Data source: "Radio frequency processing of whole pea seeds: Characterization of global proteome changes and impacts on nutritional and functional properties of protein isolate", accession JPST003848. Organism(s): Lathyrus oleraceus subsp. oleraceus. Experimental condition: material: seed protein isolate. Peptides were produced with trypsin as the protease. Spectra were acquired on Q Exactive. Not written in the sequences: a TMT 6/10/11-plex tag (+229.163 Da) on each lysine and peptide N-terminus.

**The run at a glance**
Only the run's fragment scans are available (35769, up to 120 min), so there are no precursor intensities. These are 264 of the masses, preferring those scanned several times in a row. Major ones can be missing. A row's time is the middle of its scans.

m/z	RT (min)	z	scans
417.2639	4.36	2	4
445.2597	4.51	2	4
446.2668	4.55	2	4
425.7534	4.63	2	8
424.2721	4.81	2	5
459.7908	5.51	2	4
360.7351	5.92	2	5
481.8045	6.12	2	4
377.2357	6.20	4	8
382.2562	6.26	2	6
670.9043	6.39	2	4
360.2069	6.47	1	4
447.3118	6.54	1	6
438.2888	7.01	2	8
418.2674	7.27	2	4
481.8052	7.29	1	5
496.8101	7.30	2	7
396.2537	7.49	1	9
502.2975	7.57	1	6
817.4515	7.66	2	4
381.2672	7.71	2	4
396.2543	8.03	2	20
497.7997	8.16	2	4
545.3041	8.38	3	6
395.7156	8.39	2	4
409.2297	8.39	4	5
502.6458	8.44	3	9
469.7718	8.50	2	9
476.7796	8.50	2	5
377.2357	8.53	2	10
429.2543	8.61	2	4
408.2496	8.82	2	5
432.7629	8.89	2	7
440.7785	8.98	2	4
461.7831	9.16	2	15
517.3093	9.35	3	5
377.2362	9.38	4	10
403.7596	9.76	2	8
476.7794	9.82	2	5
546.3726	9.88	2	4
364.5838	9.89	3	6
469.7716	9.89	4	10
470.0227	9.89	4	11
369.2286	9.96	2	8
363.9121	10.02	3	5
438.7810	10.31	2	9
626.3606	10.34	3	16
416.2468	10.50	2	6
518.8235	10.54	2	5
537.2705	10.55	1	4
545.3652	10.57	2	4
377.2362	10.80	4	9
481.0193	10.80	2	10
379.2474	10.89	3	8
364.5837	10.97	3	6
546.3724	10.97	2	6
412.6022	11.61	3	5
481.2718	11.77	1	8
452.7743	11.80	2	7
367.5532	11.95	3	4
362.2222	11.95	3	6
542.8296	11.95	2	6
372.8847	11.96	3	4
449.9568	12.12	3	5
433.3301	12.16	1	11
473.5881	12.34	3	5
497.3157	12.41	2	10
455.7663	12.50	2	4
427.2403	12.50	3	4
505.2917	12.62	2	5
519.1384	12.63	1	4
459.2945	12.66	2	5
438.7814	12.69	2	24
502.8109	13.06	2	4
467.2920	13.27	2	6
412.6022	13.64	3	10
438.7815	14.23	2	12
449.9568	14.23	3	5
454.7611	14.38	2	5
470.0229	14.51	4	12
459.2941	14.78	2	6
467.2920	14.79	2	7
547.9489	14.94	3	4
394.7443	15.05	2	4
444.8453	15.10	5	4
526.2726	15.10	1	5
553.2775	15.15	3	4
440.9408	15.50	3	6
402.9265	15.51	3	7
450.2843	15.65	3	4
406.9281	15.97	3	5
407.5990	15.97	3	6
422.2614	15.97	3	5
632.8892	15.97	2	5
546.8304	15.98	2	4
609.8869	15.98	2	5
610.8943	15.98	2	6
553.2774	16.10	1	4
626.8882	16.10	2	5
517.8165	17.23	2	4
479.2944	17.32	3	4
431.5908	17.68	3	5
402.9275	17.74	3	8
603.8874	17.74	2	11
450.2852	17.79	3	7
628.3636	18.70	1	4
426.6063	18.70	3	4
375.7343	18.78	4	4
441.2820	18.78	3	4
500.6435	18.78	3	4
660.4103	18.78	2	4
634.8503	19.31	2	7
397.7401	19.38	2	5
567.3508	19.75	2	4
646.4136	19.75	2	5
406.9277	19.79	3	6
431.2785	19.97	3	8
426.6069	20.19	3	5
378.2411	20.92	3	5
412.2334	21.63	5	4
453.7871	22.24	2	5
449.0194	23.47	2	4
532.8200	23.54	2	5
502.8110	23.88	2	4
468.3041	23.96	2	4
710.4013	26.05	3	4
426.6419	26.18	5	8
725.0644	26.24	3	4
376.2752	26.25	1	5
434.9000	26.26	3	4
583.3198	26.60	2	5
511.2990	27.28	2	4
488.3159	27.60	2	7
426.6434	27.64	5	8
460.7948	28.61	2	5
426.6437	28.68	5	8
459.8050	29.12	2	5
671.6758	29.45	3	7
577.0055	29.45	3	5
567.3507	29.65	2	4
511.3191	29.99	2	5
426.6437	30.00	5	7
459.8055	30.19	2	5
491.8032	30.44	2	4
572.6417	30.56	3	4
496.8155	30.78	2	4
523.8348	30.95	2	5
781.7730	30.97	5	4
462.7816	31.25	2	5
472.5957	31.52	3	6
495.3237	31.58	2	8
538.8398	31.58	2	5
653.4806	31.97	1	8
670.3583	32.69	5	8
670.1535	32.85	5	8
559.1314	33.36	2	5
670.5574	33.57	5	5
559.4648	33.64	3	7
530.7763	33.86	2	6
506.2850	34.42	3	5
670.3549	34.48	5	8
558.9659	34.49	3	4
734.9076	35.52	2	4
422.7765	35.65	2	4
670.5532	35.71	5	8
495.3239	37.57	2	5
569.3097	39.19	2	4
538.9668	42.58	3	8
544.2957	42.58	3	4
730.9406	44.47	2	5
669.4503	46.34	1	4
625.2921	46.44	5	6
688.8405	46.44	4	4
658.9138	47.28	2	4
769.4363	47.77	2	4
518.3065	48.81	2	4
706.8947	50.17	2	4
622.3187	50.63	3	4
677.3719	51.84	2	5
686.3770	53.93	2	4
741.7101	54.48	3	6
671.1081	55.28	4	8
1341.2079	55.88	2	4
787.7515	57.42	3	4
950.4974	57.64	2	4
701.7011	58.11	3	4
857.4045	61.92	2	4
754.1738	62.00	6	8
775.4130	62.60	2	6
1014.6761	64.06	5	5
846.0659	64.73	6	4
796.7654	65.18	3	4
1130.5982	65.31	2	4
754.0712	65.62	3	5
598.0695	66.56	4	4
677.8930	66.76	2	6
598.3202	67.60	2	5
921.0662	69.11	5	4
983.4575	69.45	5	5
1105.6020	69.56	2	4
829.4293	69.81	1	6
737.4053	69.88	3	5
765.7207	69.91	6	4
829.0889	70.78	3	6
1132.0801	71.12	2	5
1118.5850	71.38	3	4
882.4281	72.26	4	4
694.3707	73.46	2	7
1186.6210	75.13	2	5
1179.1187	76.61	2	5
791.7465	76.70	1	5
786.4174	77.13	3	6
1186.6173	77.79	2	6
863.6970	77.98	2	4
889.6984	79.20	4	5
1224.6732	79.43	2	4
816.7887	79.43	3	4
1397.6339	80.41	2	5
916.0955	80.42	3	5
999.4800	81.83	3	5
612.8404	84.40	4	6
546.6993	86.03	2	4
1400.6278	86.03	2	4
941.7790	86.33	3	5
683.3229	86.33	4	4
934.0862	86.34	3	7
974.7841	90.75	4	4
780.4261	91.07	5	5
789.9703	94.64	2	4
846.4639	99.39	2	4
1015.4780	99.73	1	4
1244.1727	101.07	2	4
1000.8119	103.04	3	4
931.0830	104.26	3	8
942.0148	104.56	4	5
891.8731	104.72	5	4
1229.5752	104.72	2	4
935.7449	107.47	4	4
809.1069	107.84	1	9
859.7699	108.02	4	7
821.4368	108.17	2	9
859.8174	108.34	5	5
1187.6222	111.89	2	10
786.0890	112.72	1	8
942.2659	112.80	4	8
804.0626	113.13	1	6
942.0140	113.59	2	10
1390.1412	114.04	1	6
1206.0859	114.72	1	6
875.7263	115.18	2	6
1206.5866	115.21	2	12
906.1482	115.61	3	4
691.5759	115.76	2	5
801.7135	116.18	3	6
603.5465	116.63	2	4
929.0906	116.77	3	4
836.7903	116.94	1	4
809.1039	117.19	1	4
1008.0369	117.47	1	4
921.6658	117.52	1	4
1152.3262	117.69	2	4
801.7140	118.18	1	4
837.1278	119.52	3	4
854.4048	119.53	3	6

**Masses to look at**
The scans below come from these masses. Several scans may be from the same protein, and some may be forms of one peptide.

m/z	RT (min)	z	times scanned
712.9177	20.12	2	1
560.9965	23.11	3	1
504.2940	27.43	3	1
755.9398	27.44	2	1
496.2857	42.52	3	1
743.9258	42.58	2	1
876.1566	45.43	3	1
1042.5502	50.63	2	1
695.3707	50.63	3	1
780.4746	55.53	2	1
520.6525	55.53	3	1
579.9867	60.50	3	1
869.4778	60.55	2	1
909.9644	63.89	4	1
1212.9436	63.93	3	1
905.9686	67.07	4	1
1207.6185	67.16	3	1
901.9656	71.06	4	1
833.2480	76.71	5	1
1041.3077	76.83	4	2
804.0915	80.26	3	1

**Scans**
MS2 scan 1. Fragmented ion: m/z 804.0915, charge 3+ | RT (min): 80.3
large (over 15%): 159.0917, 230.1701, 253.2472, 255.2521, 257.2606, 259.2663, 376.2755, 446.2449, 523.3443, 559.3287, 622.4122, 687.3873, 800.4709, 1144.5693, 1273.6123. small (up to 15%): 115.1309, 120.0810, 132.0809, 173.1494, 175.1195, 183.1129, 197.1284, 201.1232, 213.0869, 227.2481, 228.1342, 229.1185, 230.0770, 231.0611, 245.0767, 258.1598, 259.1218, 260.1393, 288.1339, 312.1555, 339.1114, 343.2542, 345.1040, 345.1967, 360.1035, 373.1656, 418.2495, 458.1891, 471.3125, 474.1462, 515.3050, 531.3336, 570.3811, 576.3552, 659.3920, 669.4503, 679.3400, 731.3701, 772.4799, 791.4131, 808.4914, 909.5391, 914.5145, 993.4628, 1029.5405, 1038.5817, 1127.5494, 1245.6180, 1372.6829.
Peak assignments: y1 +K = 376.2755, y2 +F = 523.3443, y3 +V = 622.4122, y4 +W = 808.4914, y5 +T = 909.5391, y6 +E = 1038.5817, b1 +D = 345.1967, b2 +T = 446.2449, b3 +L = 559.3287, b4 +Q = 687.3873, b5 +I = 800.4709, b6 +N = 914.5145, b7 +D = 1029.5405, b8 +D = 1144.5693, b9 +E = 1273.6123, b10 +V = 1372.6829, b8-NH3 = 1127.5494, a2 = 418.2495, a3 = 531.3336, a4 = 659.3920, a5 = 772.4799, a9 = 1245.6180, int. EV-CO = 201.1232, int. IN = 228.1342, int. EV = 229.1185, int. ND = 230.0770, int. DD = 231.0611, int. DE = 245.0767, int. TW-CO = 260.1393, int. TW = 288.1339, int. NDD = 345.1040, int. DDE = 360.1035, int. INDD = 458.1891, int. NDDE = 474.1462, immonium F = 120.0810, immonium W = 159.0917, tag ion = 230.1701
Candidate: DTLQINDDEVETWVFK [confident, 99%]
From: Eukaryotic translation initiation factor 3 subunit M (KIW84_011694, A0A9D5BFP1)

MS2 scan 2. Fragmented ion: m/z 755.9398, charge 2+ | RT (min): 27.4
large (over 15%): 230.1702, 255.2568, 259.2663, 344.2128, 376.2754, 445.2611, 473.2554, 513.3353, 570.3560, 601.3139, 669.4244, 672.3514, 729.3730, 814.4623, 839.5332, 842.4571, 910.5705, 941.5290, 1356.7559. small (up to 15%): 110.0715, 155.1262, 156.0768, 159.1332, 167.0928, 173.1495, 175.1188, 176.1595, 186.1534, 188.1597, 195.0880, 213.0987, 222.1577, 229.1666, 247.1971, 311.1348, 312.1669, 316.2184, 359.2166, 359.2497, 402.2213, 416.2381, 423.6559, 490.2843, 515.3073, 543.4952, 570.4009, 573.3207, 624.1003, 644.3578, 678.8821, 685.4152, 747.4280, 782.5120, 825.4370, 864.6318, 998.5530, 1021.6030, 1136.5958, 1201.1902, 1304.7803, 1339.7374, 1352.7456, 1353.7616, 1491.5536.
Peak assignments: y1 +K = 376.2754, y2 +H = 513.3353, y3 +G = 570.3560, y4 +V = 669.4244, y5 +I = 782.5120, y6 +G = 839.5332, y7 +A = 910.5705, b1 +N = 344.2128, b2 +E = 473.2554, b3 +Q = 601.3139, b4 +A = 672.3514, b5 +G = 729.3730, b6 +I = 842.4571, b7 +V = 941.5290, b8 +G = 998.5530, y1-NH3 = 359.2497, y8-NH3 = 1021.6030, b6-NH3 = 825.4370, a1 = 316.2184, a2 = 445.2611, a3 = 573.3207, a4 = 644.3578, a6 = 814.4623, p-NH3++ = 747.4280, int. GH-CO = 167.0928, int. GH = 195.0880, immonium H = 110.0715, tag ion = 230.1702
Candidate: NEQAGIVGHK [confident, 99%]
From: SMP domain-containing protein (KIW84_065611, A0A9D4WHP1)

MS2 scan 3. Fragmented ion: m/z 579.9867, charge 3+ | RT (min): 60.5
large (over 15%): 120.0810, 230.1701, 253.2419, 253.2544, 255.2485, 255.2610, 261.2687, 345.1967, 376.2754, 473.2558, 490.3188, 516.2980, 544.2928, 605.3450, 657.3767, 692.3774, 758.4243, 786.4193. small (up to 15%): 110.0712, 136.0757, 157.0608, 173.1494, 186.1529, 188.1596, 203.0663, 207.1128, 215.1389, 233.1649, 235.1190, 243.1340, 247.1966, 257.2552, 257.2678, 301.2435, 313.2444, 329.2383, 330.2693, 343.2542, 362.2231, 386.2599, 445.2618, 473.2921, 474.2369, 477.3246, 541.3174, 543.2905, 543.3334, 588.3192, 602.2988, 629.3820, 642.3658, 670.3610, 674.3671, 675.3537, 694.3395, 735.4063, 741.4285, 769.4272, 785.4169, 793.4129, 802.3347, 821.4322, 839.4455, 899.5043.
Peak assignments: y1 +K = 376.2754, y2 +N = 490.3188, y3 +D = 605.3450, y4 +S = 692.3774, y5 +F = 839.4455, b1 +D = 345.1967, b2 +Q = 473.2558, b3 +A = 544.2928, b4 +L = 657.3767, b5 +E = 786.4193, b6 +I = 899.5043, y2-NH3 = 473.2921, y3-NH3 = 588.3192, y4-H2O = 674.3671, y4-NH3 = 675.3537, y5-H2O = 821.4322, a2 = 445.2618, a3 = 516.2980, a4 = 629.3820, a5 = 758.4243, int. SD = 203.0663, int. LE-CO = 215.1389, int. LE = 243.1340, immonium F = 120.0810, tag ion = 230.1701
Candidate: DQALEIFSDNK [confident, 99%]
From: threonine--tRNA ligase (KIW84_023212, A0A9D5B665)

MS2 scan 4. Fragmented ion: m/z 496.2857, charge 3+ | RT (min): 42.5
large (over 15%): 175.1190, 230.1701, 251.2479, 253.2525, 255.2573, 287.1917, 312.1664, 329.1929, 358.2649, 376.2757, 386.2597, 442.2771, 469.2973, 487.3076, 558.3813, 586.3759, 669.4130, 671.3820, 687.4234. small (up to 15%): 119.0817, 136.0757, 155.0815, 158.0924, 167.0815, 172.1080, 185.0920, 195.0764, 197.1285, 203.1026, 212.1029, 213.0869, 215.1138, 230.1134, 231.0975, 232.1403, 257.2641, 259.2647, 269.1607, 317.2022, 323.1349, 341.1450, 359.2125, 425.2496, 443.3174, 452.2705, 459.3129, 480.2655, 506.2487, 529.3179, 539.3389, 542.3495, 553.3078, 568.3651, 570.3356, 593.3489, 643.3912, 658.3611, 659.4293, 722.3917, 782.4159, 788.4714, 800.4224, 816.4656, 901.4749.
Peak assignments: y1 +R = 175.1190, y2 +G = 232.1403, y3 +P = 329.1929, y4 +L = 442.2771, y5 +Q = 570.3356, y6 +T = 671.3820, y7 +E = 800.4224, y8 +T = 901.4749, b1 +G = 287.1917, b2 +V = 386.2597, b3 +T = 487.3076, b4 +V = 586.3759, b5 +T = 687.4234, b6 +E = 816.4656, y1-NH3 = 158.0924, y2-NH3 = 215.1138, y3-NH3 = 312.1664, y4-NH3 = 425.2496, y5-NH3 = 553.3078, y7-H2O = 782.4159, b3-H2O = 469.2973, b4-H2O = 568.3651, b5-H2O = 669.4130, a2 = 358.2649, a3 = 459.3129, a4 = 558.3813, a5 = 659.4293, a6 = 788.4714, int. PG = 155.0815, int. TE-CO = 203.1026, int. TQ-H2O = 212.1029, int. TE-H2O = 213.0869, int. TQ = 230.1134, int. TE = 231.0975, tag ion = 230.1701
Candidate: GVTVTETQLPGR [confident, 99%]
From: SMP domain-containing protein (KIW84_065611, A0A9D4WHP1)

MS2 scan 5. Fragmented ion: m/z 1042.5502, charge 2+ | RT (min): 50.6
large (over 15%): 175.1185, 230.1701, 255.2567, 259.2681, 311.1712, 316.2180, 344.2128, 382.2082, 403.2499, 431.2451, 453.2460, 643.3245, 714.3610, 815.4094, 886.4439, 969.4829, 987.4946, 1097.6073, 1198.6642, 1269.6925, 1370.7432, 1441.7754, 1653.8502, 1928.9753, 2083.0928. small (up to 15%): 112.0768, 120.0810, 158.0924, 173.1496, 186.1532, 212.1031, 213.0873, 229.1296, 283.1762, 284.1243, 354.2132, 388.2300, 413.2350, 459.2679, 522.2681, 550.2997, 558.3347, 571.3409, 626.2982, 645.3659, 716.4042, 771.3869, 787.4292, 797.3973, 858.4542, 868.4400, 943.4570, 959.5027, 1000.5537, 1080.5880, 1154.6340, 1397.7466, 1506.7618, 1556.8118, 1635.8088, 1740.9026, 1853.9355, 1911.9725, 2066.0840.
Peak assignments: y1 +R = 175.1185, y4 +AAA = 388.2300, y5 +A = 459.2679, y6 +V = 558.3347, y7 +S = 645.3659, y8 +A = 716.4042, y12 = 1000.5537, y13 +P = 1097.6073, y14 +T = 1198.6642, y15 +A = 1269.6925, y16 +T = 1370.7432, y17 +A = 1441.7754, y18 +D = 1556.8118, y19 +P = 1653.8502, y20 +S = 1740.9026, b1 +N = 344.2128, b2 +S = 431.2451, b4 +PD = 643.3245, b5 +A = 714.3610, b6 +T = 815.4094, b7 +A = 886.4439, b8 +T = 987.4946, y1-NH3 = 158.0924, y2-NH3 = 229.1296, y13-NH3 = 1080.5880, b2-H2O = 413.2350, b4-NH3 = 626.2982, b6-H2O = 797.3973, b7-H2O = 868.4400, b8-H2O = 969.4829, a1 = 316.2180, a2 = 403.2499, a7 = 858.4542, a8 = 959.5027, int. PGG = 212.1031, int. PD = 213.0873, int. PDA = 284.1243, int. PGGV = 311.1712, int. PGGVA = 382.2082, int. PGGVAA = 453.2460, tag ion = 230.1701
Candidate: NSPDATATPGGVAASVAAAAR [confident, 99%]
From: SMP domain-containing protein (KIW84_065611, A0A9D4WHP1)

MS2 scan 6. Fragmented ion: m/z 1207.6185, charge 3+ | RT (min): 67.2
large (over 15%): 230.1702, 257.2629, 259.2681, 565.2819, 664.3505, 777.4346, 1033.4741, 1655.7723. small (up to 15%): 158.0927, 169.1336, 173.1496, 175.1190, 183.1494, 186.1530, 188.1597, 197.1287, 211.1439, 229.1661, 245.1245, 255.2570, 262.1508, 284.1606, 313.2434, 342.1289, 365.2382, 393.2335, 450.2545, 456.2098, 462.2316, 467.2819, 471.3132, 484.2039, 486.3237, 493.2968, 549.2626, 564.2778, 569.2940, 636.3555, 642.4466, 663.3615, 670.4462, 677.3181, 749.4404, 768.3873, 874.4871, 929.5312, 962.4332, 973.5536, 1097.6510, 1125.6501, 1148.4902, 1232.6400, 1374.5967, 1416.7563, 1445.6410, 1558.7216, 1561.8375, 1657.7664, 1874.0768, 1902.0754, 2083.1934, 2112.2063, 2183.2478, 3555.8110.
Peak assignments: y1 +R = 175.1190, y2 +S = 262.1508, y4 +AE = 462.2316, y5 +S = 549.2626, y6 +Q = 677.3181, b1 +Y = 393.2335, b2 +G = 450.2545, b3 +D = 565.2819, b4 +V = 664.3505, b5 +L = 777.4346, b6 +P = 874.4871, b7 +V = 973.5536, b10 +SGD = 1232.6400, b12 +LA = 1416.7563, b14 +QK = 1902.0754, b16 +PI = 2112.2063, b17 +A = 2183.2478, y1-NH3 = 158.0927, y2-NH3 = 245.1245, y9-CH4SO = 962.4332, y10-CH4SO = 1033.4741, y13-CH4SO = 1374.5967, y14-CH4SO = 1445.6410, y15-CH4SO = 1558.7216, y16-CH4SO = 1655.7723, a1 = 365.2382, a4 = 636.3555, a5 = 749.4404, a14 = 1874.0768, int. PV-CO = 169.1336, int. LP-CO = 183.1494, int. PV = 197.1287, int. LP = 211.1439, int. PVS = 284.1606, int. PED = 342.1289, int. PVSGD = 456.2098, int. PEDAA = 484.2039, int. QK = 486.3237, int. PVSGDL = 569.2940, int. LAQK = 670.4462, tag ion = 230.1702
Candidate: YGDVLPVSGDLAQKPIAPEDAAM[+15.9949]MQSAESR [possible, 55%]; or YGDVLPVSGDLAQKPIAPEDAAMM[+15.9949]QSAESR [possible, 40%]
From: SMP domain-containing protein (KIW84_065611, A0A9D4WHP1)

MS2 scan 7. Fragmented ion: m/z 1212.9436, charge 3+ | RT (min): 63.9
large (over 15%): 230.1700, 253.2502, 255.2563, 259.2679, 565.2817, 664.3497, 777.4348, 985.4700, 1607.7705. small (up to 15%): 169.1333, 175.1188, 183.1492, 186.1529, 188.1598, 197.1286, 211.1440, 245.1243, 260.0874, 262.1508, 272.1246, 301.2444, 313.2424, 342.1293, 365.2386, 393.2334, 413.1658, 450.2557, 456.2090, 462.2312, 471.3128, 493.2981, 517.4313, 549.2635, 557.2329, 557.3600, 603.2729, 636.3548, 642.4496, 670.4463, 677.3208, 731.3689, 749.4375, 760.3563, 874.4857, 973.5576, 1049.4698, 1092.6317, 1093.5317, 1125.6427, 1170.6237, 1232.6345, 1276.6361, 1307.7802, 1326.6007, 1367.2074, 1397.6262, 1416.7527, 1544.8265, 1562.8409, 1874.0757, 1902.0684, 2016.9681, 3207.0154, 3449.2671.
Peak assignments: y1 +R = 175.1188, y2 +S = 262.1508, y4 +AE = 462.2312, y5 +S = 549.2635, y6 +Q = 677.3208, y10++ = 557.2329, b1 +Y = 393.2334, b2 +G = 450.2557, b3 +D = 565.2817, b4 +V = 664.3497, b5 +L = 777.4348, b6 +P = 874.4857, b7 +V = 973.5576, b10 +SGD = 1232.6345, b12 +LA = 1416.7527, b13 +Q = 1544.8265, b14 +K = 1902.0684, y2-NH3 = 245.1243, y7-CH4SO = 760.3563, y10-CH4SO = 1049.4698, a1 = 365.2386, a4 = 636.3548, a5 = 749.4375, a14 = 1874.0757, int. PV-CO = 169.1333, int. LP-CO = 183.1492, int. PV = 197.1286, int. LP = 211.1440, int. SGD = 260.0874, int. GDV = 272.1246, int. PED = 342.1293, int. APED = 413.1658, int. PVSGD = 456.2090, int. AQK = 557.3600, int. LAQK = 670.4463, tag ion = 230.1700
Candidate: YGDVLPVSGDLAQKPIAPEDAAM[+15.9949]M[+15.9949]QSAESR [confident, 99%]
From: SMP domain-containing protein (KIW84_065611, A0A9D4WHP1)

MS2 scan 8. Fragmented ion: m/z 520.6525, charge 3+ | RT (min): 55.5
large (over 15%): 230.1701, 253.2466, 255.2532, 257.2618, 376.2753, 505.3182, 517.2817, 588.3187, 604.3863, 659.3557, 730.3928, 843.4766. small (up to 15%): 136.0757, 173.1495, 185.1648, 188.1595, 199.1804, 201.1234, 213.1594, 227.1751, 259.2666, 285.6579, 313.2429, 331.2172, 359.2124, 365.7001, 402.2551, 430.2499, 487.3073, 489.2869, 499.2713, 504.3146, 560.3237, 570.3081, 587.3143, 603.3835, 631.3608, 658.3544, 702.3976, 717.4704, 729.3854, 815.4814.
Peak assignments: y1 +K = 376.2753, y2 +E = 505.3182, y3 +V = 604.3863, y4 +L = 717.4704, b1 +E = 359.2124, b2 +A = 430.2499, b3 +S = 517.2817, b4 +A = 588.3187, b5 +A = 659.3557, b6 +A = 730.3928, b7 +I = 843.4766, y2-H2O = 487.3073, b3-H2O = 499.2713, b4-H2O = 570.3081, a1 = 331.2172, a2 = 402.2551, a3 = 489.2869, a4 = 560.3237, a5 = 631.3608, a6 = 702.3976, a7 = 815.4814, int. LV-CO = 185.1648, int. IL-CO = 199.1804, int. LV = 213.1594, int. IL = 227.1751, tag ion = 230.1701
Candidate: EASAAAILVEK [confident, 99%]
From: Ran-binding protein 1 c (KIW84_065127, A0A9D4WEG6)

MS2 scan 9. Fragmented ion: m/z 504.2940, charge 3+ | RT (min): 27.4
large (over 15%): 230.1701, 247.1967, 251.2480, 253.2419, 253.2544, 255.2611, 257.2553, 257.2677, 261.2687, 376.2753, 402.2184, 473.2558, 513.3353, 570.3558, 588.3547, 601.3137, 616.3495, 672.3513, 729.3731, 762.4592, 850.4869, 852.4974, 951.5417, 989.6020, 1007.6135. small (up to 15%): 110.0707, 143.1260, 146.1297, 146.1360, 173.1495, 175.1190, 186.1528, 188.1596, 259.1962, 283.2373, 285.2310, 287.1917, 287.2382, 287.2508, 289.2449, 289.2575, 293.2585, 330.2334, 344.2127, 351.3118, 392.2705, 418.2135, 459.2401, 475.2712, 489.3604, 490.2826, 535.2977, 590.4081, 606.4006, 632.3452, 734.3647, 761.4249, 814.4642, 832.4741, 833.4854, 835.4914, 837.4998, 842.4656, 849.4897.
The same neutral mass as scan 2, in a different charge state and at about the same time. The peaks in common include scan 2's b1, b2, b3, b4, b5, y1, y2 and y3.
Peak assignments: y1 +K = 376.2753, y2 +H = 513.3353, y3 +G = 570.3558, b1 +N = 344.2127, b2 +E = 473.2558, b3 +Q = 601.3137, b4 +A = 672.3513, b5 +G = 729.3731, immonium H = 110.0707, tag ion = 230.1701
Candidate: NEQAGIVGHK [probable, 90%]
From: SMP domain-containing protein (KIW84_065611, A0A9D4WHP1)

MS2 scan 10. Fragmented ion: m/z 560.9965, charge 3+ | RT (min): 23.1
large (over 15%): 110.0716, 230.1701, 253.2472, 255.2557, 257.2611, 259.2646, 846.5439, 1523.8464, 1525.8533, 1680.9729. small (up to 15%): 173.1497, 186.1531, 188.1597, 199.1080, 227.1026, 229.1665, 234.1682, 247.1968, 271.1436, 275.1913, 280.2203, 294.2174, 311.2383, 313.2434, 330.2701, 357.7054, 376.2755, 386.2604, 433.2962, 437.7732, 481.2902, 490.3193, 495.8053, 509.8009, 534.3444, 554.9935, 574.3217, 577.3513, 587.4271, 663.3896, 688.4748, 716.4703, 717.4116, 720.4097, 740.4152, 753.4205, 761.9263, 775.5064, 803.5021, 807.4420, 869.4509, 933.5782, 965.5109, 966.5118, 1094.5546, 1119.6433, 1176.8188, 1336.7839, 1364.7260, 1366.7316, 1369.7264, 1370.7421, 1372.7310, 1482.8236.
Peak assignments: y1 +K = 376.2755, y2 +G = 433.2962, y3 +T = 534.3444, y4 +E = 663.3896, y5 +G = 720.4097, y6 +S = 807.4420, y8 +SA = 965.5109, y9 +E = 1094.5546, b1 +K = 587.4271, b1++ = 294.2174, b2 +E = 716.4703, b3 +S = 803.5021, b4++ +A = 437.7732, b5++ +S = 481.2902, b6++ +G = 509.8009, b7++ +E = 574.3217, a2 = 688.4748, a3 = 775.5064, p-H2O+++ = 554.9935, p = 1680.9729, tag ion = 230.1701
Candidate: KESASGETGK [probable, 90%]
From: Ran-binding protein 1 c (KIW84_065127, A0A9D4WEG6)

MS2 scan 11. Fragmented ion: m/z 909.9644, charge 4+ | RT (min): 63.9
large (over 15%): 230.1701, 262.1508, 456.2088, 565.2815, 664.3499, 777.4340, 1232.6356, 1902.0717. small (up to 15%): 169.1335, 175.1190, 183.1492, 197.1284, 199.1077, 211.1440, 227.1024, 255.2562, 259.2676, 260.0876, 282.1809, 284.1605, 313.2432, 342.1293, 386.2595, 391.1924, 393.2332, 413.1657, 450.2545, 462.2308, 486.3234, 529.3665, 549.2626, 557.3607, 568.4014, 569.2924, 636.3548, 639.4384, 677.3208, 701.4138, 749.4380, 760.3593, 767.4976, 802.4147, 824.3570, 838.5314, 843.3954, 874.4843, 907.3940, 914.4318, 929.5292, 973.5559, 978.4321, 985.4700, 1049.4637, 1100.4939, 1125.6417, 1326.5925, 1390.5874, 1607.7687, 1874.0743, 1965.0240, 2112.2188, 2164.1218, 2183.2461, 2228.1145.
The same neutral mass as scan 7, in a different charge state and at about the same time. The peaks in common include that scan's b7, b10, b14, y1, y2, y4, y5 and y6.
Peak assignments: y1 +R = 175.1190, y2 +S = 262.1508, y3 +E = 391.1924, y4 +A = 462.2308, y5 +S = 549.2626, y6 +Q = 677.3208, y7 +M[+15.9949] = 824.3570, b1 +Y = 393.2332, b2 +G = 450.2545, b3 +D = 565.2815, b4 +V = 664.3499, b5 +L = 777.4340, b6 +P = 874.4843, b7 +V = 973.5559, b10 +SGD = 1232.6356, b14 = 1902.0717, b16 +PI = 2112.2188, b17 +A = 2183.2461, y7-CH4SO = 760.3593, y8-CH4SO = 907.3940, y9-CH4SO = 978.4321, y10-CH4SO = 1049.4637, y13-CH4SO = 1390.5874, y19-CH4SO = 2228.1145, a4 = 636.3548, a5 = 749.4380, a14 = 1874.0743, int. PV-CO = 169.1335, int. LP-CO = 183.1492, int. PV = 197.1284, int. PE-CO = 199.1077, int. LP = 211.1440, int. PE = 227.1024, int. SGD = 260.0876, int. PIA = 282.1809, int. PVS = 284.1605, int. PED = 342.1293, int. APED = 413.1657, int. PVSGD = 456.2088, int. QK = 486.3234, int. AQK = 557.3607, int. KPI = 568.4014, int. PVSGDL = 569.2924, int. KPIA = 639.4384, tag ion = 230.1701
Candidate: YGDVLPVSGDLAQKPIAPEDAAM[+15.9949]M[+15.9949]QSAESR [confident, 99%]
From: SMP domain-containing protein (KIW84_065611, A0A9D4WHP1)

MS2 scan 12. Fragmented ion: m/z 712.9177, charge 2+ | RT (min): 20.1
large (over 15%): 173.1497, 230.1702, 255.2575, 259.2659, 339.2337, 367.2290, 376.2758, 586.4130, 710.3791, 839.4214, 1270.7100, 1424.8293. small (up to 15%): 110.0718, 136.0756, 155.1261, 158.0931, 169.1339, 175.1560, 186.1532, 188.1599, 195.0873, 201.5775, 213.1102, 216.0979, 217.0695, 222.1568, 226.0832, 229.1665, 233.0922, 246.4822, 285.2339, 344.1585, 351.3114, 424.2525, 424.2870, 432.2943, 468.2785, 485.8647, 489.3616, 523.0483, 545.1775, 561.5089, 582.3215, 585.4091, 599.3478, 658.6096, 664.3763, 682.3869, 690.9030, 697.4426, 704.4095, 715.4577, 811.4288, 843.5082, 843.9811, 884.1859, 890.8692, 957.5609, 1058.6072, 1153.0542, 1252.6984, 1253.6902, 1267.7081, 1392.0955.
Peak assignments: y1 +K = 376.2758, y2 +I = 489.3616, y3 +P = 586.4130, y4 +E = 715.4577, y5 +Q = 843.5082, y6 +N = 957.5609, y7 +T = 1058.6072, b1 +H = 367.2290, b2 +T = 468.2785, b3 +N = 582.3215, b4 +Q = 710.3791, b5 +E = 839.4214, y4-H2O = 697.4426, a1 = 339.2337, a4 = 682.3869, a5 = 811.4288, p-NH3++ = 704.4095, p = 1424.8293, int. TN = 216.0979, int. TNQ = 344.1585, immonium H = 110.0718, tag ion = 230.1702
Candidate: HTNQEPIK [confident, 99%]
From: SMP domain-containing protein (KIW84_065611, A0A9D4WHP1)

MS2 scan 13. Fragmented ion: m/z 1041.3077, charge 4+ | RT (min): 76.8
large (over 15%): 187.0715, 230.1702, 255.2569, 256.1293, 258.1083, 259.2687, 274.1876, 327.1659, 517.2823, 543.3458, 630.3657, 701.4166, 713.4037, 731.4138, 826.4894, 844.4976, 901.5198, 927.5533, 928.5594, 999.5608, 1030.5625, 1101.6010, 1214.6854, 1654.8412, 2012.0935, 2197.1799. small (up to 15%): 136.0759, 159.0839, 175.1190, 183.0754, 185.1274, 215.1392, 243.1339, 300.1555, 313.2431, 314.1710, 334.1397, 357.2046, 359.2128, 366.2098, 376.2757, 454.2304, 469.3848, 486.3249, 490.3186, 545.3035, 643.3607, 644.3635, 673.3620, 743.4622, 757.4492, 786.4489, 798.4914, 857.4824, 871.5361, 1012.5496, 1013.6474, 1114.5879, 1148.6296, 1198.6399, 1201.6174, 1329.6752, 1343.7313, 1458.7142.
Peak assignments: y1 +R = 175.1190, y2 +V = 274.1876, y5 +AAE = 545.3035, y6 +Q = 673.3620, y7 +I = 786.4489, y8 +A = 857.4824, y10 +AA = 999.5608, y11 +D = 1114.5879, y12 +S = 1201.6174, y13 +Q = 1329.6752, y14 +E = 1458.7142, y16 +PV = 1654.8412, y17 +K = 2012.0935, y19 +GQ = 2197.1799, y20++ +V = 1148.6296, b1 +E = 359.2128, b3 +SA = 517.2823, b4 +L = 630.3657, b5 +T = 731.4138, b6 +I = 844.4976, b7 +G = 901.5198, b8 +E = 1030.5625, b9 +A = 1101.6010, b10 +L = 1214.6854, b11 +E = 1343.7313, b5-H2O = 713.4037, b6-H2O = 826.4894, b8-H2O = 1012.5496, int. AL = 185.1274, int. GE = 187.0715, int. LT = 215.1392, int. LE = 243.1339, int. EQ = 258.1083, int. IGE = 300.1555, int. EAL = 314.1710, int. PVEQ = 454.2304, int. QK = 486.3249, int. GQK = 543.3458, immonium Y = 136.0759, tag ion = 230.1702
Candidate: ESALTIGEALEATSYTVGQKPVEQSDAAAIQAAEVR [confident, 99%]
From: SMP domain-containing protein (KIW84_065611, A0A9D4WHP1)

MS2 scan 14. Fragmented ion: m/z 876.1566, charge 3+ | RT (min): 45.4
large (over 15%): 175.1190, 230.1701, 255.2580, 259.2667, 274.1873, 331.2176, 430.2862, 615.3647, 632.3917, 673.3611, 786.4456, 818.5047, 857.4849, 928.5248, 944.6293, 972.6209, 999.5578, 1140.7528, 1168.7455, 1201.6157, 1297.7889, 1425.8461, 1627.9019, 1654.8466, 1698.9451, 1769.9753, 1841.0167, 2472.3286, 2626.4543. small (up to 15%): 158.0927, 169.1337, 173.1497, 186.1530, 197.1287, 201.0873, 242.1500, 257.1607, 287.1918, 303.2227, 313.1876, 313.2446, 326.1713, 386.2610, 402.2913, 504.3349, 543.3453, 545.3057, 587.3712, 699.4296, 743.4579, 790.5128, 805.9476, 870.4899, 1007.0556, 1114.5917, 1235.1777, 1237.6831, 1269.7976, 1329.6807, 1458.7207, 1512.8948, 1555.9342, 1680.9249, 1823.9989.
Compared with scan 13, the neutral mass is about 1535.75 Da lighter. The peaks in common include scan 13's y7, y8, y10, y11, y12, y13, y14 and y16.
Peak assignments: y1 +R = 175.1190, y2 +V = 274.1873, y5 +AAE = 545.3057, y6 +Q = 673.3611, y7 +I = 786.4456, y8 +A = 857.4849, y9 +A = 928.5248, y10 +A = 999.5578, y11 +D = 1114.5917, y12 +S = 1201.6157, y13 +Q = 1329.6807, y14 +E = 1458.7207, y16 +PV = 1654.8466, b1 +T = 331.2176, b2 +V = 430.2862, b4 +GQ = 615.3647, b5 +K = 972.6209, b7 +PV = 1168.7455, b8 +E = 1297.7889, b9 +Q = 1425.8461, b11 +SD = 1627.9019, b12 +A = 1698.9451, b13 +A = 1769.9753, b14 +A = 1841.0167, y1-NH3 = 158.0927, y2-NH3 = 257.1607, b11-NH3++ = 805.9476, b12-H2O = 1680.9249, b14-NH3 = 1823.9989, a1 = 303.2227, a2 = 402.2913, a4 = 587.3712, a5 = 944.6293, a7 = 1140.7528, a8 = 1269.7976, p-NH3+++ = 870.4899, p = 2626.4543, int. PV-CO = 169.1337, int. PV = 197.1287, int. AE = 201.0873, int. IQ = 242.1500, int. AIQ = 313.1876, int. PVE = 326.1713, int. GQK = 543.3453, tag ion = 230.1701
Candidate: TVGQKPVEQSDAAAIQAAEVR [confident, 99%]
From: SMP domain-containing protein (KIW84_065611, A0A9D4WHP1)

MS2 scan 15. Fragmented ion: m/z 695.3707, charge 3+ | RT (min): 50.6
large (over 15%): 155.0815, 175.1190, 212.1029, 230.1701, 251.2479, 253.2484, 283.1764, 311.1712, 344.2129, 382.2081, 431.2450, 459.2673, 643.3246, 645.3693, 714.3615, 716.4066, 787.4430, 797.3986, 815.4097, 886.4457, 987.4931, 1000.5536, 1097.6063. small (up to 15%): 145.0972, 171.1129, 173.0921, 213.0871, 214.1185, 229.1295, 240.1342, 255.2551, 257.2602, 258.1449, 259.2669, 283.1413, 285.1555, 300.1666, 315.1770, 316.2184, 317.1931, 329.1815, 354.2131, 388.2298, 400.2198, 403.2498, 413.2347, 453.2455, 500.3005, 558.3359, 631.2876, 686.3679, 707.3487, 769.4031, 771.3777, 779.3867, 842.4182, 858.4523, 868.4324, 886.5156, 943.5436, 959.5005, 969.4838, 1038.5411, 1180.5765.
Same neutral mass as scan 5, in a different charge state and at about the same time. Recurring here: that scan's y1, y4, y5, y6, y7, y8, y12 and y13.
Peak assignments: y1 +R = 175.1190, y3 +AA = 317.1931, y4 +A = 388.2298, y5 +A = 459.2673, y6 +V = 558.3359, y7 +S = 645.3693, y8 +A = 716.4066, y9 +A = 787.4430, y10 +V = 886.5156, y12 +GG = 1000.5536, y13 +P = 1097.6063, b1 +N = 344.2129, b2 +S = 431.2450, b4 +PD = 643.3246, b5 +A = 714.3615, b6 +T = 815.4097, b7 +A = 886.4457, b8 +T = 987.4931, y2-NH3 = 229.1295, y3-NH3 = 300.1666, b2-H2O = 413.2347, b6-H2O = 797.3986, b7-H2O = 868.4324, b8-H2O = 969.4838, b11-H2O = 1180.5765, a1 = 316.2184, a2 = 403.2498, a3 = 500.3005, a5 = 686.3679, a7 = 858.4523, a8 = 959.5005, int. AT-CO = 145.0972, int. PG = 155.0815, int. VA = 171.1129, int. AT = 173.0921, int. PGG = 212.1029, int. PD = 213.0871, int. GGV = 214.1185, int. ASV-H2O = 240.1342, int. ASV = 258.1449, int. GGVA = 285.1555, int. PGGV = 311.1712, int. VAAS = 329.1815, int. PGGVA = 382.2081, int. PGGVAA = 453.2455, tag ion = 230.1701
Candidate: NSPDATATPGGVAASVAAAAR [confident, 99%]
From: SMP domain-containing protein (KIW84_065611, A0A9D4WHP1)

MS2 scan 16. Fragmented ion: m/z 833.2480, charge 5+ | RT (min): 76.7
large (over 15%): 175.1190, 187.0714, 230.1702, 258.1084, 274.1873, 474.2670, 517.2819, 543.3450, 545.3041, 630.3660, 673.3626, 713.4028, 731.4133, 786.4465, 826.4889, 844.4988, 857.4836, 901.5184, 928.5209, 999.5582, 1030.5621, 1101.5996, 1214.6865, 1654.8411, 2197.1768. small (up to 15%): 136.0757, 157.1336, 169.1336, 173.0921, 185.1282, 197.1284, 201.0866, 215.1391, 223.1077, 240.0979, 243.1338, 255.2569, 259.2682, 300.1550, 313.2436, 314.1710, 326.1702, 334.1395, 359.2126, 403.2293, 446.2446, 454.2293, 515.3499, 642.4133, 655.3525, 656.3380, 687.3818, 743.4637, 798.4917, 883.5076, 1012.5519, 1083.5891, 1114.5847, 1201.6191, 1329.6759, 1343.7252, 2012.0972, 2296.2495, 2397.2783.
The same neutral mass as scan 13, in a different charge state and at about the same time. The peaks in common include that scan's y8, y10, y11, y12, y13, y16, y17 and y19.
Peak assignments: y1 +R = 175.1190, y2 +V = 274.1873, y3 +E = 403.2293, y4 +A = 474.2670, y5 +A = 545.3041, y6 +Q = 673.3626, y7 +I = 786.4465, y8 +A = 857.4836, y9 +A = 928.5209, y10 +A = 999.5582, y11 +D = 1114.5847, y12 +S = 1201.6191, y13 +Q = 1329.6759, y16 +PVE = 1654.8411, y17 +K = 2012.0972, y19 +GQ = 2197.1768, y20 +V = 2296.2495, y21 +T = 2397.2783, b1 +E = 359.2126, b2 +S = 446.2446, b3 +A = 517.2819, b4 +L = 630.3660, b5 +T = 731.4133, b6 +I = 844.4988, b7 +G = 901.5184, b8 +E = 1030.5621, b9 +A = 1101.5996, b10 +L = 1214.6865, b11 +E = 1343.7252, y6-H2O = 655.3525, y6-NH3 = 656.3380, b5-H2O = 713.4028, b6-H2O = 826.4889, b7-H2O = 883.5076, b8-H2O = 1012.5519, b9-H2O = 1083.5891, int. AL-CO = 157.1336, int. PV-CO = 169.1336, int. AT = 173.0921, int. AL = 185.1282, int. GE = 187.0714, int. PV = 197.1284, int. EA = 201.0866, int. LT = 215.1391, int. EQ-H2O = 240.0979, int. LE = 243.1338, int. EQ = 258.1084, int. IGE = 300.1550, int. EAL = 314.1710, int. PVE = 326.1702, int. PVEQ = 454.2293, int. GQK = 543.3450, int. VGQK = 642.4133, immonium Y = 136.0757, tag ion = 230.1702
Candidate: ESALTIGEALEATSYTVGQKPVEQSDAAAIQAAEVR [confident, 99%]
From: SMP domain-containing protein (KIW84_065611, A0A9D4WHP1)

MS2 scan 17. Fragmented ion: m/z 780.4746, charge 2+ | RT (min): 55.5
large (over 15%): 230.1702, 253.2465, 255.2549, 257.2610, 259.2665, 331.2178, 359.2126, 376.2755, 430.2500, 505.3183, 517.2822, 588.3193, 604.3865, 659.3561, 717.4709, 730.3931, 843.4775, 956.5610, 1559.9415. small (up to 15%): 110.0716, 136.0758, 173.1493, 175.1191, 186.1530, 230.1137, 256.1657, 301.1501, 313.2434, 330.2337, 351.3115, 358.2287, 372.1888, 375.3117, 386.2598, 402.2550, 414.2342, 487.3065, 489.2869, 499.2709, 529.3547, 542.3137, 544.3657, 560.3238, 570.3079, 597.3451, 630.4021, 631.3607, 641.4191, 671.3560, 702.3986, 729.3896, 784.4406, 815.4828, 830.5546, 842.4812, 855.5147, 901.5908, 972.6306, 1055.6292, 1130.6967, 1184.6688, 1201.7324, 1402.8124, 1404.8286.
The same neutral mass as scan 8, in a different charge state and at about the same time. Recurring here: scan 8's b4, b5, b6, b7, y1, y2, y3 and y4.
Peak assignments: y1 +K = 376.2755, y2 +E = 505.3183, y3 +V = 604.3865, y4 +L = 717.4709, y5 +I = 830.5546, y6 +A = 901.5908, y7 +A = 972.6306, y9 +SA = 1130.6967, y10 +A = 1201.7324, b1 +E = 359.2126, b2 +A = 430.2500, b3 +S = 517.2822, b4 +A = 588.3193, b5 +A = 659.3561, b6 +A = 730.3931, b7 +I = 843.4775, b8 +L = 956.5610, b9 +V = 1055.6292, b10 +E = 1184.6688, y2-H2O = 487.3065, b3-H2O = 499.2709, b4-H2O = 570.3079, a1 = 331.2178, a2 = 402.2550, a3 = 489.2869, a4 = 560.3238, a5 = 631.3607, a6 = 702.3986, a7 = 815.4828, p = 1559.9415, int. ASA = 230.1137, int. AAI = 256.1657, int. ASAA = 301.1501, tag ion = 230.1702
Candidate: EASAAAILVEK [confident, 99%]
From: Ran-binding protein 1 c (KIW84_065127, A0A9D4WEG6)

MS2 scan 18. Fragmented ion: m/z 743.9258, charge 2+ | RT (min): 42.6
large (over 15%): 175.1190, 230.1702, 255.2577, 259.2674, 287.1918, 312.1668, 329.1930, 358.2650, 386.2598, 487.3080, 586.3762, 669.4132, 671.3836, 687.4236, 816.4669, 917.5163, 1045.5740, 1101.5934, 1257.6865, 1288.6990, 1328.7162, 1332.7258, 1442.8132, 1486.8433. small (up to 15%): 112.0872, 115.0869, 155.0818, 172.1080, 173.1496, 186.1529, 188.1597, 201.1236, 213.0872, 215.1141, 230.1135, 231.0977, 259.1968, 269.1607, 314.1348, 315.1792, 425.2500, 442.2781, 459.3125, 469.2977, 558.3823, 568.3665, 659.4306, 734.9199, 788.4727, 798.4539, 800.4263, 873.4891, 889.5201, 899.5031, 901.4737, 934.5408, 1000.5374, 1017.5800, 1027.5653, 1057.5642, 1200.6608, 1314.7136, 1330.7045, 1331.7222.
Same neutral mass as scan 4, at another charge and at about the same time. The peaks in common include that scan's b5, b6, y1, y3, y4, y6, y7 and y8.
Peak assignments: y1 +R = 175.1190, y3 +PG = 329.1930, y4 +L = 442.2781, y6 +TQ = 671.3836, y7 +E = 800.4263, y8 +T = 901.4737, y9 +V = 1000.5374, y10 +T = 1101.5934, y11 +V = 1200.6608, b1 +G = 287.1918, b2 +V = 386.2598, b3 +T = 487.3080, b4 +V = 586.3762, b5 +T = 687.4236, b6 +E = 816.4669, b7 +T = 917.5163, b8 +Q = 1045.5740, y2-NH3 = 215.1141, y3-NH3 = 312.1668, y4-NH3 = 425.2500, b3-H2O = 469.2977, b4-H2O = 568.3665, b5-H2O = 669.4132, b6-H2O = 798.4539, b7-H2O = 899.5031, b8-H2O = 1027.5653, a1 = 259.1968, a2 = 358.2650, a3 = 459.3125, a4 = 558.3823, a5 = 659.4306, a6 = 788.4727, a7 = 889.5201, a8 = 1017.5800, p-H2O++ = 734.9199, p = 1486.8433, int. PG = 155.0818, int. VT = 201.1236, int. TE-H2O = 213.0872, int. TQ = 230.1135, int. TE = 231.0977, immonium R-NH3 = 112.0872, tag ion = 230.1702
Candidate: GVTVTETQLPGR [confident, 99%]
From: SMP domain-containing protein (KIW84_065611, A0A9D4WHP1)

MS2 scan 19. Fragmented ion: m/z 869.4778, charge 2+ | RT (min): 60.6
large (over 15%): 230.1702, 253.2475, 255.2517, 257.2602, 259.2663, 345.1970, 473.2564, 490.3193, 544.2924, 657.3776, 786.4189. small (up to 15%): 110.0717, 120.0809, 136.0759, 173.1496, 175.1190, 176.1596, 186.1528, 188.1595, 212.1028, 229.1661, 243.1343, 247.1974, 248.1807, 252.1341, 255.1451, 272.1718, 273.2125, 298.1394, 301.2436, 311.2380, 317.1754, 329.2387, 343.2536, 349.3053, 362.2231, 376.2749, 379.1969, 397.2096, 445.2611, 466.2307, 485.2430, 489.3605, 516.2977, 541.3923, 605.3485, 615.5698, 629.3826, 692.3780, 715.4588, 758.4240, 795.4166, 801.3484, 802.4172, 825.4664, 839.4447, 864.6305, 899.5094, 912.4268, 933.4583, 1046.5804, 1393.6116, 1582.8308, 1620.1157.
Same neutral mass as scan 3, in a different charge state and at about the same time. Shared peaks include that scan's b4, b5, b6, y1, y2, y3, y4 and y5.
Peak assignments: y1 +K = 376.2749, y2 +N = 490.3193, y3 +D = 605.3485, y4 +S = 692.3780, y5 +F = 839.4447, b1 +D = 345.1970, b2 +Q = 473.2564, b3 +A = 544.2924, b4 +L = 657.3776, b5 +E = 786.4189, b6 +I = 899.5094, b7 +F = 1046.5804, a2 = 445.2611, a3 = 516.2977, a4 = 629.3826, a5 = 758.4240, immonium F = 120.0809, tag ion = 230.1702
Candidate: DQALEIFSDNK [confident, 99%]
From: threonine--tRNA ligase (KIW84_023212, A0A9D5B665)

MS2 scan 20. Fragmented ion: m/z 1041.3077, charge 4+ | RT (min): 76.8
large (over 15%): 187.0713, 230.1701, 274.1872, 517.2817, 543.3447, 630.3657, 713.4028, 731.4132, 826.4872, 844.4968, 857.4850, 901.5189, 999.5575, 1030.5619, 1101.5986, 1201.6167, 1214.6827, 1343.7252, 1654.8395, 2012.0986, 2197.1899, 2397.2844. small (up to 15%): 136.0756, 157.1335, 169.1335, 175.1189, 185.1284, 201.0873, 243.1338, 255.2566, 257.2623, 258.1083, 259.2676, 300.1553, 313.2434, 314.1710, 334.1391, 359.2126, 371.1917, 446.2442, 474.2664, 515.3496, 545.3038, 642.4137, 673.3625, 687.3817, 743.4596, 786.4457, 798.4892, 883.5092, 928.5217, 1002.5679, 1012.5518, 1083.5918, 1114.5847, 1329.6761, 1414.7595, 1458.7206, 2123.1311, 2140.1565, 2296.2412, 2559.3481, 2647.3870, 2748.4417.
Same precursor as scan 13 and at about the same time. Shared peaks include that scan's y10, y11, y12, y13, y14, y16, y17 and y19.
Peak assignments: y1 +R = 175.1189, y2 +V = 274.1872, y4 +AE = 474.2664, y5 +A = 545.3038, y6 +Q = 673.3625, y7 +I = 786.4457, y8 +A = 857.4850, y9 +A = 928.5217, y10 +A = 999.5575, y11 +D = 1114.5847, y12 +S = 1201.6167, y13 +Q = 1329.6761, y14 +E = 1458.7206, y16 +PV = 1654.8395, y17 +K = 2012.0986, y18 +Q = 2140.1565, y19 +G = 2197.1899, y20 +V = 2296.2412, y21 +T = 2397.2844, y23 +SY = 2647.3870, y24 +T = 2748.4417, b1 +E = 359.2126, b2 +S = 446.2442, b3 +A = 517.2817, b4 +L = 630.3657, b5 +T = 731.4132, b6 +I = 844.4968, b7 +G = 901.5189, b8 +E = 1030.5619, b9 +A = 1101.5986, b10 +L = 1214.6827, b11 +E = 1343.7252, b12 +A = 1414.7595, y18-NH3 = 2123.1311, b5-H2O = 713.4028, b6-H2O = 826.4872, b7-H2O = 883.5092, b8-H2O = 1012.5518, b9-H2O = 1083.5918, a8 = 1002.5679, int. AL-CO = 157.1335, int. AL = 185.1284, int. GE = 187.0713, int. EA = 201.0873, int. LE = 243.1338, int. EQ = 258.1083, int. IGE = 300.1553, int. EAL = 314.1710, int. IGEA = 371.1917, int. GQK = 543.3447, int. VGQK = 642.4137, immonium Y = 136.0756, tag ion = 230.1701
Candidate: ESALTIGEALEATSYTVGQKPVEQSDAAAIQAAEVR [confident, 99%]
From: SMP domain-containing protein (KIW84_065611, A0A9D4WHP1)

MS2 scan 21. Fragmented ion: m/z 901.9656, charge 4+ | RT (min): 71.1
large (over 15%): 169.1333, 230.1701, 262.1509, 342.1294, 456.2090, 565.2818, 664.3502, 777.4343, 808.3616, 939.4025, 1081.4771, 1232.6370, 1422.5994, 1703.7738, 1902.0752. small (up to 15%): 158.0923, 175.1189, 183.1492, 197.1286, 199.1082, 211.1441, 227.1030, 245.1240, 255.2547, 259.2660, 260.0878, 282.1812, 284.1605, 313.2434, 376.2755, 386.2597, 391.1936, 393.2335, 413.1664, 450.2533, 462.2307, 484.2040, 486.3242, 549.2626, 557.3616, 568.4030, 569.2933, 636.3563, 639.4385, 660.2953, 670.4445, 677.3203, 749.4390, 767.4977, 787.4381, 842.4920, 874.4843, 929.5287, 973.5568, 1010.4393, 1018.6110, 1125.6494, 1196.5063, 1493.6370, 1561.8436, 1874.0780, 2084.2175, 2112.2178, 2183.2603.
Compared with scan 7, the neutral mass is about 31.98 Da lighter. Shared peaks include scan 7's b7, b10, b14, y1, y2, y4, y5 and y6.
Peak assignments: y1 +R = 175.1189, y2 +S = 262.1509, y3 +E = 391.1936, y4 +A = 462.2307, y5 +S = 549.2626, y6 +Q = 677.3203, y7 +M = 808.3616, y8 +M = 939.4025, y9 +A = 1010.4393, y10 +A = 1081.4771, y11 +D = 1196.5063, y13 +PE = 1422.5994, y14 +A = 1493.6370, y16 +PI = 1703.7738, b1 +Y = 393.2335, b2 +G = 450.2533, b3 +D = 565.2818, b4 +V = 664.3502, b5 +L = 777.4343, b6 +P = 874.4843, b7 +V = 973.5568, b10 +SGD = 1232.6370, b14 = 1902.0752, b16 +PI = 2112.2178, b17 +A = 2183.2603, y1-NH3 = 158.0923, y2-NH3 = 245.1240, y6-NH3 = 660.2953, a4 = 636.3563, a5 = 749.4390, a14 = 1874.0780, a16 = 2084.2175, int. PV-CO = 169.1333, int. LP-CO = 183.1492, int. PV = 197.1286, int. PE-CO = 199.1082, int. LP = 211.1441, int. PE = 227.1030, int. SGD = 260.0878, int. PIA = 282.1812, int. PVS = 284.1605, int. PED = 342.1294, int. APED = 413.1664, int. PVSGD = 456.2090, int. PEDAA = 484.2040, int. QK = 486.3242, int. AQK = 557.3616, int. KPI = 568.4030, int. PVSGDL = 569.2933, int. KPIA = 639.4385, int. LAQK = 670.4445, tag ion = 230.1701
Candidate: YGDVLPVSGDLAQKPIAPEDAAMMQSAESR [confident, 99%]
From: SMP domain-containing protein (KIW84_065611, A0A9D4WHP1)

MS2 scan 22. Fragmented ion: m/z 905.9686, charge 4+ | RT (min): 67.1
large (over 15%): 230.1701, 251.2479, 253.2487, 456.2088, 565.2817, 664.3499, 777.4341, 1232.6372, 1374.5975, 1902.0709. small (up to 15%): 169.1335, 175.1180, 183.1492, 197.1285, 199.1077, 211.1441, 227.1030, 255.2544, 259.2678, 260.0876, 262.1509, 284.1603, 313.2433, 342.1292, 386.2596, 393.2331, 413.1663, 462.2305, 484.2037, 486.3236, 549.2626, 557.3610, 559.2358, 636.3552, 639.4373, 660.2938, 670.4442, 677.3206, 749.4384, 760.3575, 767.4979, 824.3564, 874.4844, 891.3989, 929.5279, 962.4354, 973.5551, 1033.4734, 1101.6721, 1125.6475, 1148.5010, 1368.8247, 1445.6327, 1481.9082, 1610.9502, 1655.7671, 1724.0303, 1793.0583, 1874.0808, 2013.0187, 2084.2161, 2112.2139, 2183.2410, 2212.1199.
Relative to scan 7, this peptide measures about 15.96 Da lighter. Shared peaks include scan 7's b7, b10, b14, y1, y2, y4, y5 and y6.
Peak assignments: y1 +R = 175.1180, y2 +S = 262.1509, y4 +AE = 462.2305, y5 +S = 549.2626, y6 +Q = 677.3206, y7 +M[+15.9949] = 824.3564, b1 +Y = 393.2331, b3 +GD = 565.2817, b4 +V = 664.3499, b5 +L = 777.4341, b6 +P = 874.4844, b7 +V = 973.5551, b10 +SGD = 1232.6372, b14 = 1902.0709, b16 +PI = 2112.2139, b17 +A = 2183.2410, y6-NH3 = 660.2938, y7-CH4SO = 760.3575, y8-CH4SO = 891.3989, y9-CH4SO = 962.4354, y10-CH4SO = 1033.4734, y11-CH4SO = 1148.5010, y13-CH4SO = 1374.5975, y14-CH4SO = 1445.6327, y16-CH4SO = 1655.7671, y17-CH4SO = 2013.0187, y19-CH4SO = 2212.1199, a4 = 636.3552, a5 = 749.4384, a14 = 1874.0808, a16 = 2084.2161, int. PV-CO = 169.1335, int. LP-CO = 183.1492, int. PV = 197.1285, int. PE-CO = 199.1077, int. LP = 211.1441, int. PE = 227.1030, int. SGD = 260.0876, int. PVS = 284.1603, int. PED = 342.1292, int. APED = 413.1663, int. PVSGD = 456.2088, int. PEDAA = 484.2037, int. QK = 486.3236, int. AQK = 557.3610, int. KPIA = 639.4373, int. LAQK = 670.4442, tag ion = 230.1701
Candidate: YGDVLPVSGDLAQKPIAPEDAAMM[+15.9949]QSAESR [probable, 90%]; or YGDVLPVSGDLAQKPIAPEDAAM[+15.9949]MQSAESR [unlikely, 5%]
From: SMP domain-containing protein (KIW84_065611, A0A9D4WHP1)

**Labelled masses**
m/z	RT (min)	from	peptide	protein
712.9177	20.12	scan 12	HTNQEPIK	SMP domain-containing protein (A0A9D4WHP1)
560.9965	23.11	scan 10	KESASGETGK	Ran-binding protein 1 c (A0A9D4WEG6)
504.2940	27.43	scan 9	NEQAGIVGHK	SMP domain-containing protein (A0A9D4WHP1)
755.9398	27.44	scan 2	NEQAGIVGHK	SMP domain-containing protein (A0A9D4WHP1)
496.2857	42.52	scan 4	GVTVTETQLPGR	SMP domain-containing protein (A0A9D4WHP1)
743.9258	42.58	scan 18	GVTVTETQLPGR	SMP domain-containing protein (A0A9D4WHP1)
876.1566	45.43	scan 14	TVGQKPVEQSDAAAIQAAEVR	SMP domain-containing protein (A0A9D4WHP1)
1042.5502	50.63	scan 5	NSPDATATPGGVAASVAAAAR	SMP domain-containing protein (A0A9D4WHP1)
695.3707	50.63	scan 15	NSPDATATPGGVAASVAAAAR	SMP domain-containing protein (A0A9D4WHP1)
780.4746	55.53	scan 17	EASAAAILVEK	Ran-binding protein 1 c (A0A9D4WEG6)
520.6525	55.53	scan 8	EASAAAILVEK	Ran-binding protein 1 c (A0A9D4WEG6)
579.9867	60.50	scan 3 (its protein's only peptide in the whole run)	DQALEIFSDNK	threonine--tRNA ligase (A0A9D5B665) (rests on one peptide)
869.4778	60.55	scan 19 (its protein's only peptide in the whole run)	DQALEIFSDNK	threonine--tRNA ligase (A0A9D5B665) (rests on one peptide)
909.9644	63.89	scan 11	YGDVLPVSGDLAQKPIAPEDAAM[+15.9949]M[+15.9949]QSAESR	SMP domain-containing protein (A0A9D4WHP1)
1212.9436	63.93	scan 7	YGDVLPVSGDLAQKPIAPEDAAM[+15.9949]M[+15.9949]QSAESR	SMP domain-containing protein (A0A9D4WHP1)
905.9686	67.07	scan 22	YGDVLPVSGDLAQKPIAPEDAAMM[+15.9949]QSAESR (site uncertain)	SMP domain-containing protein (A0A9D4WHP1)
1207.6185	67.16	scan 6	YGDVLPVSGDLAQKPIAPEDAAM[+15.9949]MQSAESR (site uncertain)	SMP domain-containing protein (A0A9D4WHP1)
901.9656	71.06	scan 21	YGDVLPVSGDLAQKPIAPEDAAMMQSAESR	SMP domain-containing protein (A0A9D4WHP1)
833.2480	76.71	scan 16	ESALTIGEALEATSYTVGQKPVEQSDAAAIQAAEVR	SMP domain-containing protein (A0A9D4WHP1)
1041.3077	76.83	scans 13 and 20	ESALTIGEALEATSYTVGQKPVEQSDAAAIQAAEVR	SMP domain-containing protein (A0A9D4WHP1)
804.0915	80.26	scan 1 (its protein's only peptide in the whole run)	DTLQINDDEVETWVFK	Eukaryotic translation initiation factor 3 subunit M (A0A9D5BFP1) (rests on one peptide)

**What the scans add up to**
- Scans 2, 4, 5, 6, 7, 9, 11, 12, 13, 14, 15, 16, 18, 20, 21 and 22: 7 peptides of SMP domain-containing protein (KIW84_065611, A0A9D4WHP1). These scans cover residues 9-46, 67-76, 86-97, 128-163 and 230-250 of its 259 residues.
- Scans 8, 10 and 17: 2 peptides of Ran-binding protein 1 c (KIW84_065127, A0A9D4WEG6). These scans cover residues 164-174 and 199-208 of its 221 residues.